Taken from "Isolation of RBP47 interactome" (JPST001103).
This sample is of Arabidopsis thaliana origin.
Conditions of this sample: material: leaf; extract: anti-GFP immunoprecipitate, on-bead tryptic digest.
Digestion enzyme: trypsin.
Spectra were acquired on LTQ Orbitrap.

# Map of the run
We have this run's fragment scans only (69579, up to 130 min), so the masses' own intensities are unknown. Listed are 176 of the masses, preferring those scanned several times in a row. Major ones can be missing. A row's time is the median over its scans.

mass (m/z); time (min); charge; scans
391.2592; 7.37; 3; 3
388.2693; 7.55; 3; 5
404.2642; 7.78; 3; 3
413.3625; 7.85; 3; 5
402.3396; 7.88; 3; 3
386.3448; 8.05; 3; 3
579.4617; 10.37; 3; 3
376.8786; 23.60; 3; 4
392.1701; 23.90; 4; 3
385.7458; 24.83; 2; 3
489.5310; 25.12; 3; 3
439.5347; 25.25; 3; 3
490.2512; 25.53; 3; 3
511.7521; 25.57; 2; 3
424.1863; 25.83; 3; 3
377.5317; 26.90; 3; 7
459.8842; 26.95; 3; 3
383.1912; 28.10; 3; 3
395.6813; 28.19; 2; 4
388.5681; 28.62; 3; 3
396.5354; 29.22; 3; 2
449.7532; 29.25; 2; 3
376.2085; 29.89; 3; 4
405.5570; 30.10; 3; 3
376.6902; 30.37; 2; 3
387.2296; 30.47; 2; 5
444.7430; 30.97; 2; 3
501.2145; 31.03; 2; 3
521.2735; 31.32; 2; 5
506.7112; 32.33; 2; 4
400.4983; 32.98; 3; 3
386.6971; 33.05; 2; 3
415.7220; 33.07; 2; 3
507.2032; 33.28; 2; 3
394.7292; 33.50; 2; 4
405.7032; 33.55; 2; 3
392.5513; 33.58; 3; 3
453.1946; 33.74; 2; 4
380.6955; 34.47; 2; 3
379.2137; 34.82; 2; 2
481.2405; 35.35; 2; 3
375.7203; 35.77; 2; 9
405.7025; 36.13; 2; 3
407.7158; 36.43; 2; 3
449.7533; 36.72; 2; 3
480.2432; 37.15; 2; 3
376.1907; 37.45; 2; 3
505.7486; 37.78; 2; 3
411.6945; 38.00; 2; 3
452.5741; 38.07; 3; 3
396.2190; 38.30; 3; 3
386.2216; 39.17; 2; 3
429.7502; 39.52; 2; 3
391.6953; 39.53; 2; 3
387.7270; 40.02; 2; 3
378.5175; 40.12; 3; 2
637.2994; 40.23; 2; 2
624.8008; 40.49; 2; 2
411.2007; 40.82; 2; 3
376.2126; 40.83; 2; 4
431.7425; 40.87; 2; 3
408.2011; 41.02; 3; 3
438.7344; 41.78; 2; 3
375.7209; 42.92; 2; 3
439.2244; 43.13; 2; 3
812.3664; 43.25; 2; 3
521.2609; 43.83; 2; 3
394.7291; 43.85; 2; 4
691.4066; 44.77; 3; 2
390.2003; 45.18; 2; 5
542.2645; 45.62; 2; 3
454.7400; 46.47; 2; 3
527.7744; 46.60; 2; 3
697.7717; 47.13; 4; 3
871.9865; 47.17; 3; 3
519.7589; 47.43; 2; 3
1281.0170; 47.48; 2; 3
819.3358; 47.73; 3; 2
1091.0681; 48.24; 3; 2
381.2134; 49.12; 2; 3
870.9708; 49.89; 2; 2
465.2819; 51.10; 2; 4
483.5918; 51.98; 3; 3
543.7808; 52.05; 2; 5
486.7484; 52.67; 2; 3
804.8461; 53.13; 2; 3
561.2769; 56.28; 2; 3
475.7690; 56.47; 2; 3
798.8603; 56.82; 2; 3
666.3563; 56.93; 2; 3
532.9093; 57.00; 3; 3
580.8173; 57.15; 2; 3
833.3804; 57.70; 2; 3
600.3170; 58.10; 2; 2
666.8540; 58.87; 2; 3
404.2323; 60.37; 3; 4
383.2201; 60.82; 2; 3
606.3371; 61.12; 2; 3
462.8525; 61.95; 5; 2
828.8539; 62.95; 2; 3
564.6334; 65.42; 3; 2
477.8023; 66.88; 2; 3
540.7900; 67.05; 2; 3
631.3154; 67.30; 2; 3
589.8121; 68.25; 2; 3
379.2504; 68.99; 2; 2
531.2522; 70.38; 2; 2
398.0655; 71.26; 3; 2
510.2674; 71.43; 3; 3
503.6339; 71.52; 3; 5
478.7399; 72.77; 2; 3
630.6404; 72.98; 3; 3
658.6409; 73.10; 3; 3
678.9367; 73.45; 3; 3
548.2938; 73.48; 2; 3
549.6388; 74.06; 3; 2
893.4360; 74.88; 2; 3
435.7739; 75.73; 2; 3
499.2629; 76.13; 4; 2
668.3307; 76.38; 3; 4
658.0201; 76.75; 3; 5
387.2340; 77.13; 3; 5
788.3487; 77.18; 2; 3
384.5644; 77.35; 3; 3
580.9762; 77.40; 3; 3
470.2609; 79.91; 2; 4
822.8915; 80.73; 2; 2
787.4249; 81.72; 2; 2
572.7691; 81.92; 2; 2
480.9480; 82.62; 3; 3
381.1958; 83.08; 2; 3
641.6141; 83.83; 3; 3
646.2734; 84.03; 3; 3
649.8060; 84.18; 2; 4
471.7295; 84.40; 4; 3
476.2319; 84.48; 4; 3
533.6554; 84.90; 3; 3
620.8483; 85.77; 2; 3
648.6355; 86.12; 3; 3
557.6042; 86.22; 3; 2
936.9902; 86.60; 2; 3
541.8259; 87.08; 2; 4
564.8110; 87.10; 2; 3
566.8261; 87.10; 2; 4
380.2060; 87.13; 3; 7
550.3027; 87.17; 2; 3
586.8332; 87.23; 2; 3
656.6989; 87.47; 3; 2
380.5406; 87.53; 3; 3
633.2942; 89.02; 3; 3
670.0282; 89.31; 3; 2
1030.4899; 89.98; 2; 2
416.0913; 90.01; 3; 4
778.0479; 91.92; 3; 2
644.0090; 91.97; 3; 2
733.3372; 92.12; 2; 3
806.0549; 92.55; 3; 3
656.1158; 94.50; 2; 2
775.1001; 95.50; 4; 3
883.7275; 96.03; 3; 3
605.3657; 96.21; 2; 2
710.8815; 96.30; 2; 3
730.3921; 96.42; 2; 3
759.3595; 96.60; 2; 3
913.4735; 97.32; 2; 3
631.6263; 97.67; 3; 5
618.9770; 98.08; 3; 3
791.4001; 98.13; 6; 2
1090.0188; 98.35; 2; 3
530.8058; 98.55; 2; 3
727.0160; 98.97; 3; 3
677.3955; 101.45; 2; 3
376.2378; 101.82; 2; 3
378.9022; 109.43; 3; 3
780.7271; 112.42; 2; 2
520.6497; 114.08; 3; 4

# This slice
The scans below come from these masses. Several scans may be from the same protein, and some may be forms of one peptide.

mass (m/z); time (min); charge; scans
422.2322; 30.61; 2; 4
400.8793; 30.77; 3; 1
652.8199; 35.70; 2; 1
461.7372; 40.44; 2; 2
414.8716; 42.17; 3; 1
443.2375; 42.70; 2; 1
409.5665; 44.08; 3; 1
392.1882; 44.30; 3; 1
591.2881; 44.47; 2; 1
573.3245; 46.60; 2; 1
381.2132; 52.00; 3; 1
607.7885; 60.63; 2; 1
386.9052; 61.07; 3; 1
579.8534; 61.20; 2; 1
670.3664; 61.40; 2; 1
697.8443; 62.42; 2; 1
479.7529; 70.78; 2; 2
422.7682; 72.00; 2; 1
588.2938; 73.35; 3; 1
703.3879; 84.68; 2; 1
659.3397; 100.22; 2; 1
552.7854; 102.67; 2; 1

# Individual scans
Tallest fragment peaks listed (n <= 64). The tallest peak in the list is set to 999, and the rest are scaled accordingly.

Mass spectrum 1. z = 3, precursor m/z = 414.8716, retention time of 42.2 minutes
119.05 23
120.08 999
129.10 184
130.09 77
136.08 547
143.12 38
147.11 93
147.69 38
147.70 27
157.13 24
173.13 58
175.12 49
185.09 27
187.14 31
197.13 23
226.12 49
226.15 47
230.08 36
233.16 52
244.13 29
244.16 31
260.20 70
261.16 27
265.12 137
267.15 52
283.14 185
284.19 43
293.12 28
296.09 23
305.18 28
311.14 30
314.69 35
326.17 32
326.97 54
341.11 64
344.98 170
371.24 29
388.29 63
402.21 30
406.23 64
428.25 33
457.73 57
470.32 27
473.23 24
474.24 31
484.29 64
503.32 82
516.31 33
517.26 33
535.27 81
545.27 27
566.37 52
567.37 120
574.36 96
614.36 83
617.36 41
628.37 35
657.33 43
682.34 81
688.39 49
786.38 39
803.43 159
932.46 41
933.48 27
Marked peaks: imm. Y at 136.08; y1-H2O at 129.10; y1 at 147.11; y5 at 535.27; y1-NH3 at 130.09; y4 at 406.23; b3-H2O at 267.15; y5-H2O at 517.26; y3 at 305.18; b5 at 545.27
ID: GNIPYYETSAK, likely, 80%; or none of these, unlikely, 20%

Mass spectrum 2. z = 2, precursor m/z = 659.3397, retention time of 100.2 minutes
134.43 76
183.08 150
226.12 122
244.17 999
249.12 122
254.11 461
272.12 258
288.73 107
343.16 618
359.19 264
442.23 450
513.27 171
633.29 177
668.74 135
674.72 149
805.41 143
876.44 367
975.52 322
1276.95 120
Marked peaks: y2 at 244.17; b4 at 343.16; b3-H2O at 254.11; b5 at 442.23; y8 at 876.44; y9 at 975.52; y3 at 359.19; b3 at 272.12; b6 at 513.27; b2-H2O at 183.08; y7 at 805.41
ID: (+42.01)-ASAAVASM(+15.99)VLDPK, confident, 99%

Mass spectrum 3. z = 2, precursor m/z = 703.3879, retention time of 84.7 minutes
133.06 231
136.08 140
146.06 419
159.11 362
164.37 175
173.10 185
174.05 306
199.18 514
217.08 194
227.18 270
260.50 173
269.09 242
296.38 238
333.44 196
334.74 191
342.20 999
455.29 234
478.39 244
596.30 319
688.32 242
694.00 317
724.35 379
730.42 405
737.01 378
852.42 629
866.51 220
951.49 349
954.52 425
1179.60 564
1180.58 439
Marked peaks: b3 at 342.20; y7 at 852.42; y10 at 1179.60; a2 at 199.18; y8 at 951.49; y5 at 596.30; b2 at 227.18; b4 at 455.29; imm. Y at 136.08
ID: ILDLVQQATNYK, confident, 99%

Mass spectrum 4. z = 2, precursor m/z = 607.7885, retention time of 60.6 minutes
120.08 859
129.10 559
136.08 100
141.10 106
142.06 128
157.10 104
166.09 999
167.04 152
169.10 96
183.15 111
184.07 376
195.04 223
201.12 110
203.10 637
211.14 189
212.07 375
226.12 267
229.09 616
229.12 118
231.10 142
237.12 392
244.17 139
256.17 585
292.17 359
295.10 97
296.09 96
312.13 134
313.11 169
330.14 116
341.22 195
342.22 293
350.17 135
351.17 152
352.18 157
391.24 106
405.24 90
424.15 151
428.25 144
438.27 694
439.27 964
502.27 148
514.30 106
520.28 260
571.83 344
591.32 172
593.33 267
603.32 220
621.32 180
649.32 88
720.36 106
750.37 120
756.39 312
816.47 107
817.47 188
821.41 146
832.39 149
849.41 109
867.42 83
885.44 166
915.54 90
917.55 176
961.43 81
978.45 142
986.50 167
Marked peaks: y1 at 166.09; imm. F at 120.08; b2 at 229.09; y2 at 237.12; b2-NH3 at 212.07; y6 at 756.39; y5 at 593.33; int. EYKV at 520.28; b3-NH3 at 313.11; y8 at 986.50; y7 at 885.44; b7-NH3 at 832.39; a7 at 821.41; int. KVEA at 428.25; b8 at 978.45; b3-H2O at 312.13; b3 at 330.14; b7 at 849.41; int. YKV at 391.24; imm. Y at 136.08; y7-H2O at 867.42; b8-NH3 at 961.43
ID: NNTEYKVEAF, confident, 99%

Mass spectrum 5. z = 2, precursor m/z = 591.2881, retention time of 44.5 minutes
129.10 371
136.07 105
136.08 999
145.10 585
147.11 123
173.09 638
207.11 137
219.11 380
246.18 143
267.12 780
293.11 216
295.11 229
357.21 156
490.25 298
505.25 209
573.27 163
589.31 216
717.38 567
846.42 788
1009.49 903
Marked peaks: imm. Y at 136.08; y8 at 1009.49; y7 at 846.42; b2 at 173.09; a2 at 145.10; y6 at 717.38; y1-H2O at 129.10; y4 at 490.25; y5 at 589.31; int. YE at 293.11; y8(2+) at 505.25; y3-H2O at 357.21; y2 at 246.18; y1 at 147.11
ID: TAYEQVDEVK, confident, 99%

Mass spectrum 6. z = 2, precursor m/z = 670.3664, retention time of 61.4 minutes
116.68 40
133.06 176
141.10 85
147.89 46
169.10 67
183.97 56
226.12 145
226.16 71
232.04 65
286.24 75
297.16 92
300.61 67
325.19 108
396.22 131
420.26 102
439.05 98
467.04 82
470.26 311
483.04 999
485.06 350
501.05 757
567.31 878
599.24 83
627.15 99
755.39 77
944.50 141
Marked peaks: y5 at 567.31; y4 at 470.26; y8 at 944.50; b4 at 396.22; int. PQV at 325.19; int. PPPK at 420.26; b3 at 297.16; a2 at 141.10; b2 at 169.10
ID: APQVYTIPPPKE, probable, 90%

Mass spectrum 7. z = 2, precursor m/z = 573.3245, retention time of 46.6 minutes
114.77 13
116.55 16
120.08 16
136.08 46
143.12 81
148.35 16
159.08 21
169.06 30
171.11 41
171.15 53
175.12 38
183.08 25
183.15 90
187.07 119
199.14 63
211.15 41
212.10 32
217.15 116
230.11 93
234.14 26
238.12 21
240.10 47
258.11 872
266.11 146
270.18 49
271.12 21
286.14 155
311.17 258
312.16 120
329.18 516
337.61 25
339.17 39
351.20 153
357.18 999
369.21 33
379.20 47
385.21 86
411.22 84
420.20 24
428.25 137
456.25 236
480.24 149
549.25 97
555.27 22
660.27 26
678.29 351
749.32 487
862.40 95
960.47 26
Marked peaks: none made
ID: unknown

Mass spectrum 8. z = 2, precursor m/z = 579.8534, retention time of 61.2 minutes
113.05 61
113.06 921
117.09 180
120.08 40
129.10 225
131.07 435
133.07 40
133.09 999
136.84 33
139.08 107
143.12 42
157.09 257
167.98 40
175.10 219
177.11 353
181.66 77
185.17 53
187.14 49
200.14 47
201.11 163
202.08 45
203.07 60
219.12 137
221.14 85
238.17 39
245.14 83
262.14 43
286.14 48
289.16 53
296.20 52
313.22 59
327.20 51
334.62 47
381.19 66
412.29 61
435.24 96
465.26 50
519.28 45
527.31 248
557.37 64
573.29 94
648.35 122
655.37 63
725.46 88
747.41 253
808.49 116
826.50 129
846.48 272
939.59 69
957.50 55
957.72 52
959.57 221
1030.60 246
Marked peaks: y7 at 846.48; y6 at 747.41; y9 at 1030.60; y8 at 959.57; y5 at 648.35; y3 at 435.24; b4 at 412.29; b3 at 313.22; b3-NH3 at 296.20; b2 at 200.14
ID: KAIVVNVPYR, confident, 99%

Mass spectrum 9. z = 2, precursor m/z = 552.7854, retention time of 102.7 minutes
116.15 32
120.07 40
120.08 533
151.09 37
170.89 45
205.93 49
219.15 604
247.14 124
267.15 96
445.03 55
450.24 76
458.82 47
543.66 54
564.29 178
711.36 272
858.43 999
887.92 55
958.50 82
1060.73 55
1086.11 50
Marked peaks: y6 at 858.43; a2 at 219.15; imm. F at 120.08; y5 at 711.36; y4 at 564.29; b2 at 247.14; y3 at 450.24
ID: FVFFNFQR, confident, 99%

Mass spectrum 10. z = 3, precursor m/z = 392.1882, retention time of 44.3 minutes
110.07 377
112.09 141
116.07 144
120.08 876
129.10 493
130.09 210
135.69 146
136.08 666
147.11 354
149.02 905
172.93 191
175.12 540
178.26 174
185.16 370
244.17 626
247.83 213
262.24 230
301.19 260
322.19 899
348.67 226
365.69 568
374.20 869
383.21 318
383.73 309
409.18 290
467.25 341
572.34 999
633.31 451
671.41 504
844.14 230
Marked peaks: none made
ID: no peptide assigned

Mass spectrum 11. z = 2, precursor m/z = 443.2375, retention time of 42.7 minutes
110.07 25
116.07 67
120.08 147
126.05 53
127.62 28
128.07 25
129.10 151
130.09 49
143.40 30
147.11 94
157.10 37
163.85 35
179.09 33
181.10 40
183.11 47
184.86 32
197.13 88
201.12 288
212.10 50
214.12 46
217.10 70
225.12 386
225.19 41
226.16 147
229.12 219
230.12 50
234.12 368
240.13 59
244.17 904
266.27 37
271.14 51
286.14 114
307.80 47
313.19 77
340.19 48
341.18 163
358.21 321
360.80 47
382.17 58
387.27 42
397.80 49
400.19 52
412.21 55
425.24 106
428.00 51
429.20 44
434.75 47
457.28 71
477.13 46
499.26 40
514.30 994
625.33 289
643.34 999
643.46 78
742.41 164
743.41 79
Marked peaks: y6 at 643.34; y5 at 514.30; y2 at 244.17; b2-H2O at 225.12; y3 at 358.21; y6-H2O at 625.33; int. VE-CO at 201.12; int. VE at 229.12; y7 at 742.41; y3-NH3 at 341.18; y1-H2O at 129.10; y2-H2O at 226.16; int. VEG at 286.14; y1 at 147.11; y4 at 457.28; a1 at 116.07; int. GVN at 271.14; int. NP at 212.10; y1-NH3 at 130.09; int. VN at 214.12; b4 at 429.20; int. GV at 157.10
ID: (+42.01)-TVEGVNPK, confident, 99%

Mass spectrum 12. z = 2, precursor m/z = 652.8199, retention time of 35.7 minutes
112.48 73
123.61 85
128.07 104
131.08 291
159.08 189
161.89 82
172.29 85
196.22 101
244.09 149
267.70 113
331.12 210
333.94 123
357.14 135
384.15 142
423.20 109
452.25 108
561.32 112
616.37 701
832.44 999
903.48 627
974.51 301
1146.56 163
Marked peaks: y8 at 832.44; y6 at 616.37; y9 at 903.48; y10 at 974.51; a2 at 131.08; b4 at 331.12; b2 at 159.08; y12 at 1146.56; int. AGD at 244.09; b5-H2O at 384.15
ID: SAGDAASEPATTVK, probable, 90%

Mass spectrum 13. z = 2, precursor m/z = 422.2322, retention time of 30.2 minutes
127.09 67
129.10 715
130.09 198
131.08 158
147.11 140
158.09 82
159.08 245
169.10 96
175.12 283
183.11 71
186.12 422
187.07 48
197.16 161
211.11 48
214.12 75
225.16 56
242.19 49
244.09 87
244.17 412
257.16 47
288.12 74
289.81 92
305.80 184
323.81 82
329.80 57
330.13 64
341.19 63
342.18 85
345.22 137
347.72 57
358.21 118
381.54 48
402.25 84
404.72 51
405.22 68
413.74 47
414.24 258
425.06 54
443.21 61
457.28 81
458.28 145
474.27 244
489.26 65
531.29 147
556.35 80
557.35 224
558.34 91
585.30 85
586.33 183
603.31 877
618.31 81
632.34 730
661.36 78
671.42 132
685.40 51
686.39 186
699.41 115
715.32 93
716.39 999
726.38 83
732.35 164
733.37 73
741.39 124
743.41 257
Marked peaks: y1-H2O at 129.10; y2 at 244.17; b2 at 159.08; y1-NH3 at 130.09; a2 at 131.08; y1 at 147.11; y3 at 358.21; y4 at 457.28; y5 at 556.35; b3 at 288.12; y3-NH3 at 341.19; y6 at 685.40
ID: TGEVVNPK, confident, 99%

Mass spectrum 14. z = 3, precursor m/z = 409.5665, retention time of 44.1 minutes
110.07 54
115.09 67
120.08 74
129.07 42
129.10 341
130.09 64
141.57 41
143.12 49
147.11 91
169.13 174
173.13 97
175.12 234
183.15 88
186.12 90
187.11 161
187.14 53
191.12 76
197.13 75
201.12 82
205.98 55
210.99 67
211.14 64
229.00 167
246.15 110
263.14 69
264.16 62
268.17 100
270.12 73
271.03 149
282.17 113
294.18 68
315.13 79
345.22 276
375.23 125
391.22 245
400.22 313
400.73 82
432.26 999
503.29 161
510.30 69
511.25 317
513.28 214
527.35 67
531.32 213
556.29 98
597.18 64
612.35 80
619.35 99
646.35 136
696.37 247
Marked peaks: y4 at 432.26; int. PVAGAD at 511.25; y3 at 345.22; b8 at 696.37; y1 at 175.12; y5 at 531.32; y6 at 646.35; b7-H2O(2+) at 282.17; int. PVA at 268.17; b2 at 186.12; b6 at 510.30
ID: GKPVAGADVSGIR, confident, 99%

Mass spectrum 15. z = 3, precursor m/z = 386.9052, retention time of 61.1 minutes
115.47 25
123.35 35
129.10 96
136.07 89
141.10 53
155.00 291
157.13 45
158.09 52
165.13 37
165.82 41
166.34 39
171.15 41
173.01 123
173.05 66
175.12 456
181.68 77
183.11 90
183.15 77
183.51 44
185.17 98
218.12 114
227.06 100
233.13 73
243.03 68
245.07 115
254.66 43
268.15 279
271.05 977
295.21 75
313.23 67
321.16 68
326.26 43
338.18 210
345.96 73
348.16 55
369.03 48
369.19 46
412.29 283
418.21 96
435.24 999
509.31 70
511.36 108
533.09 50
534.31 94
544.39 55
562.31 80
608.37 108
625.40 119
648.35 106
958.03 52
The same neutral mass as scan 8, at another charge and at about the same time. Shared peaks include that scan's b3, b4, y3 and y5.
Marked peaks: y3 at 435.24; y1 at 175.12; b4 at 412.29; y2 at 338.18; b6 at 625.40; y3(2+) at 218.12; b5 at 511.36; b6-NH3 at 608.37; y5 at 648.35; y3-NH3 at 418.21; y4 at 534.31; b2-NH3 at 183.11; imm. Y at 136.07; b3-H2O at 295.21; y2-NH3 at 321.16; b3 at 313.23; y1-NH3 at 158.09
ID: KAIVVNVPYR, confident, 99%

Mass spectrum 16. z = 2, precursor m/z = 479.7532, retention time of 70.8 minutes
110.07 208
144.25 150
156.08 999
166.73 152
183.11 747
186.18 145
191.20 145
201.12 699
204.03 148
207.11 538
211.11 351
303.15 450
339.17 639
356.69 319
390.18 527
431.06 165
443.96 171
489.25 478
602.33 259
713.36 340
Marked peaks: y1 at 156.08; a2 at 201.12; b3-H2O at 339.17; y3 at 390.18; y4 at 489.25; y2 at 303.15; b2-H2O at 211.11; y6-NH3 at 713.36; y6-H2O(2+) at 356.69; y5 at 602.33; imm. H at 110.07
ID: EVQLVSFH, confident, 99%

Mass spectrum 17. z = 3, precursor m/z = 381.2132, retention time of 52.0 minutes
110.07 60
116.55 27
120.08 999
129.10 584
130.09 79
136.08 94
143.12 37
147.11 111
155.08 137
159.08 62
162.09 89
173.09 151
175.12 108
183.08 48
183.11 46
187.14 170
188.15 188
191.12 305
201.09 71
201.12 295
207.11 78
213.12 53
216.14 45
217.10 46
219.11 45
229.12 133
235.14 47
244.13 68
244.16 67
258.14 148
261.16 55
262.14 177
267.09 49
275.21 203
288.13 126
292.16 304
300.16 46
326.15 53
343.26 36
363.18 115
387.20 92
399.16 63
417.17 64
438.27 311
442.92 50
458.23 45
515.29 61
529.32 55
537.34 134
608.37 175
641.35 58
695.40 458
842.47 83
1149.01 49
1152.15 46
Marked peaks: imm. F at 120.08; y1-H2O at 129.10; y6 at 695.40; y3 at 438.27; int. AF-CO at 191.12; int. YK at 292.16; a2 at 201.12; y2 at 275.21; y5 at 608.37; int. EA-CO at 173.09; int. SAV at 258.14; y4 at 537.34; b2 at 229.12; y1 at 147.11; imm. Y at 136.08; y7 at 842.47; y1-NH3 at 130.09; int. EA at 201.09; int. SA at 159.08; int. EA-H2O at 183.08; b3 at 300.16; int. AF at 219.11
ID: VEAFSAVYKK, confident, 99%

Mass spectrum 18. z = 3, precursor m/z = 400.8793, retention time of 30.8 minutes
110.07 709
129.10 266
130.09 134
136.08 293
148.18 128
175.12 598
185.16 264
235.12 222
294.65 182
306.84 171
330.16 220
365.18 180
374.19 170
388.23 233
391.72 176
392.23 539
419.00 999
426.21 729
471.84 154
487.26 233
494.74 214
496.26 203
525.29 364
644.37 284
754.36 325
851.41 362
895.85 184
Marked peaks: y7(2+) at 426.21; imm. H at 110.07; y1 at 175.12; y4 at 525.29; y7 at 851.41; y6 at 754.36; a2 at 185.16; y3 at 388.23; int. HP at 235.12; b6-NH3(2+) at 330.16; y8(2+) at 494.74
ID: IVHPNDHVNR, confident, 99%

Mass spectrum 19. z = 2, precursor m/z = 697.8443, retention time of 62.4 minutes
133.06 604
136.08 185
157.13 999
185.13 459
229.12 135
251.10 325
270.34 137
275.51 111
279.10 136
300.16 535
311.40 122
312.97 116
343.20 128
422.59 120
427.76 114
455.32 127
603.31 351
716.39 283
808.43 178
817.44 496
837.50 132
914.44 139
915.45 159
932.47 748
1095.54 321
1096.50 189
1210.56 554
Marked peaks: a2 at 157.13; y8 at 932.47; y10 at 1210.56; b3 at 300.16; y7 at 817.44; b2 at 185.13; y5 at 603.31; int. DY-CO at 251.10; y9 at 1095.54; y6 at 716.39; imm. Y at 136.08; y8-NH3 at 915.45; int. DY at 279.10; int. LD at 229.12; y3-NH3 at 343.20
ID: ALDYDTLNENVK, confident, 99%

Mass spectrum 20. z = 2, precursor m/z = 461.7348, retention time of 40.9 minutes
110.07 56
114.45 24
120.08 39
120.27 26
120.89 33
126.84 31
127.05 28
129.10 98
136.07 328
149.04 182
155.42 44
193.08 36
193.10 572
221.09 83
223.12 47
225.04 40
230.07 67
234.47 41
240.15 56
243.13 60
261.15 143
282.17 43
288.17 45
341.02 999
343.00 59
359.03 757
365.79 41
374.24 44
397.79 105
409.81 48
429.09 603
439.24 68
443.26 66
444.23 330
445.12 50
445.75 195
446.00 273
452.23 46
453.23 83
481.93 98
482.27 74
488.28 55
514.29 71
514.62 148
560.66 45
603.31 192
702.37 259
Marked peaks: a2 at 193.10; imm. Y at 136.07; y6 at 702.37; y5 at 603.31; y2 at 261.15; y1-H2O at 129.10; b2 at 221.09; y4 at 488.28; y3 at 374.24
ID: GYVDNLNK, confident, 99%

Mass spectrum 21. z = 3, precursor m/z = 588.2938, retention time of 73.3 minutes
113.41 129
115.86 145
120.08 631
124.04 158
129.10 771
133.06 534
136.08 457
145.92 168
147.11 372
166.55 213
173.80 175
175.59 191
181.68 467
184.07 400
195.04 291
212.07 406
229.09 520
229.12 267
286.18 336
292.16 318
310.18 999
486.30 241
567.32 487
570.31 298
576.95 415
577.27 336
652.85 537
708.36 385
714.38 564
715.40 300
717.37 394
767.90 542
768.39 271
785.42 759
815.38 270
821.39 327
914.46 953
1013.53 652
Relative to scan 4, this peptide measures about 548.30 Da heavier. Recurring here: that scan's b2. Moved by the same mass: scan 4's y1 to 714.38 (y6 here), y2 to 785.42 (y7 here).
Marked peaks: y2 at 310.18; y8 at 914.46; y1-H2O at 129.10; y7 at 785.42; y9 at 1013.53; imm. F at 120.08; y6 at 714.38; y13(2+) at 767.90; y11(2+) at 652.85; b2 at 229.09; y5 at 567.32; imm. Y at 136.08; b2-NH3 at 212.07; y12(2+) at 717.37; y12-H2O(2+) at 708.36; y1 at 147.11; y2-H2O at 292.16; y7-NH3 at 768.39; int. VE at 229.12
ID: NNTEYKVEAFSAVYK, confident, 99%

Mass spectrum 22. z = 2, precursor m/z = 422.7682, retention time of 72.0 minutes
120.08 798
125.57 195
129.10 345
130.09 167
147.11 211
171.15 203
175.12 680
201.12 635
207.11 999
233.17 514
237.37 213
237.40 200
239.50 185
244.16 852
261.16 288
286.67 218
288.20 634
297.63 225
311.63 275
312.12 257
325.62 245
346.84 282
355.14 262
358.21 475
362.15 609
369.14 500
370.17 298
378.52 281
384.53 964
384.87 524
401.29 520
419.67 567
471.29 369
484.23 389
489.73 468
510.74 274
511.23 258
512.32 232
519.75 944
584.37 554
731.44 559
Marked peaks: y2 at 244.16; imm. F at 120.08; y6 at 731.44; y5 at 584.37; a2 at 233.17; y3 at 358.21; y4 at 471.29; y1-H2O at 129.10; b2 at 261.16; y1 at 147.11; y1-NH3 at 130.09
ID: IFIINPK, possible, 50%; or LFILNPK, possible, 50%
These differ only by I and L, which have the same mass.

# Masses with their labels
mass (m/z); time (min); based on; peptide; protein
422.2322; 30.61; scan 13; TGEVVNPK; Ribosomal protein L7Ae/L30e/S12e/Gadd45 family protein (F4K455)
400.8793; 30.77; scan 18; IVHPNDHVNR; FUM2
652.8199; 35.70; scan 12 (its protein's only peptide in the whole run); SAGDAASEPATTVK; SWI3B (rests on one peptide)
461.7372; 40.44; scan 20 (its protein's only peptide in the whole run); GYVDNLNK; FSD3 (rests on one peptide)
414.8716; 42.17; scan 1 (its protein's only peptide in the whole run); GNIPYYETSAK (uncertain); RABG3E, if the peptide is right (rests on one peptide)
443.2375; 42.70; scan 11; (+42.01)-TVEGVNPK; a variant or close relative of Ribosomal protein L7Ae/L30e/S12e/Gadd45 family protein (F4K455)
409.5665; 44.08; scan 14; GKPVAGADVSGIR; hypothetical protein (A0A7G2FIW1)
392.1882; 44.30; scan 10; unassigned; -
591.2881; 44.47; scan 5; TAYEQVDEVK; ICR2
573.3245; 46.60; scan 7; unassigned; -
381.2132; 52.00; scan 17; VEAFSAVYKK; RPS7A
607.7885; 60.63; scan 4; NNTEYKVEAF; RPS7A
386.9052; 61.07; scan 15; KAIVVNVPYR; RPS7A
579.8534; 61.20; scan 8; KAIVVNVPYR; RPS7A
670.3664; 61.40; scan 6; APQVYTIPPPKE; -
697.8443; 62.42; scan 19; ALDYDTLNENVK; GGAT1
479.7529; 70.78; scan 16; EVQLVSFH; GGAT1
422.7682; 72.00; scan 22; IFIINPK (I or L uncertain); DUF7906 domain-containing protein (A0A178UTU7) (or a close relative)
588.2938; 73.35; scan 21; NNTEYKVEAFSAVYK; RPS7A
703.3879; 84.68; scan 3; ILDLVQQATNYK; Ribosomal protein L7Ae/L30e/S12e/Gadd45 family protein (F4K455)
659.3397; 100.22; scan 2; (+42.01)-ASAAVASM(+15.99)VLDPK; RPT3
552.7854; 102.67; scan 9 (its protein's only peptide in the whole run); FVFFNFQR; PSAG (rests on one peptide)

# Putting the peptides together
- Scans 3, 11 and 13: 3 peptides of Ribosomal protein L7Ae/L30e/S12e/Gadd45 family protein (At5g20160, F4K455) or of its close relatives.
- Scans 4, 8, 15, 17 and 21: 4 peptides of Small ribosomal subunit protein eS7z (RPS7A, Q9C514). These scans cover residues 59-68 and 161-176 of its 191 residues.
- Scans 16 and 19: 2 peptides of Glutamate--glyoxylate aminotransferase 1 (GGAT1, Q9LR30). These scans cover residues 5-16 and 280-287 of its 481 residues.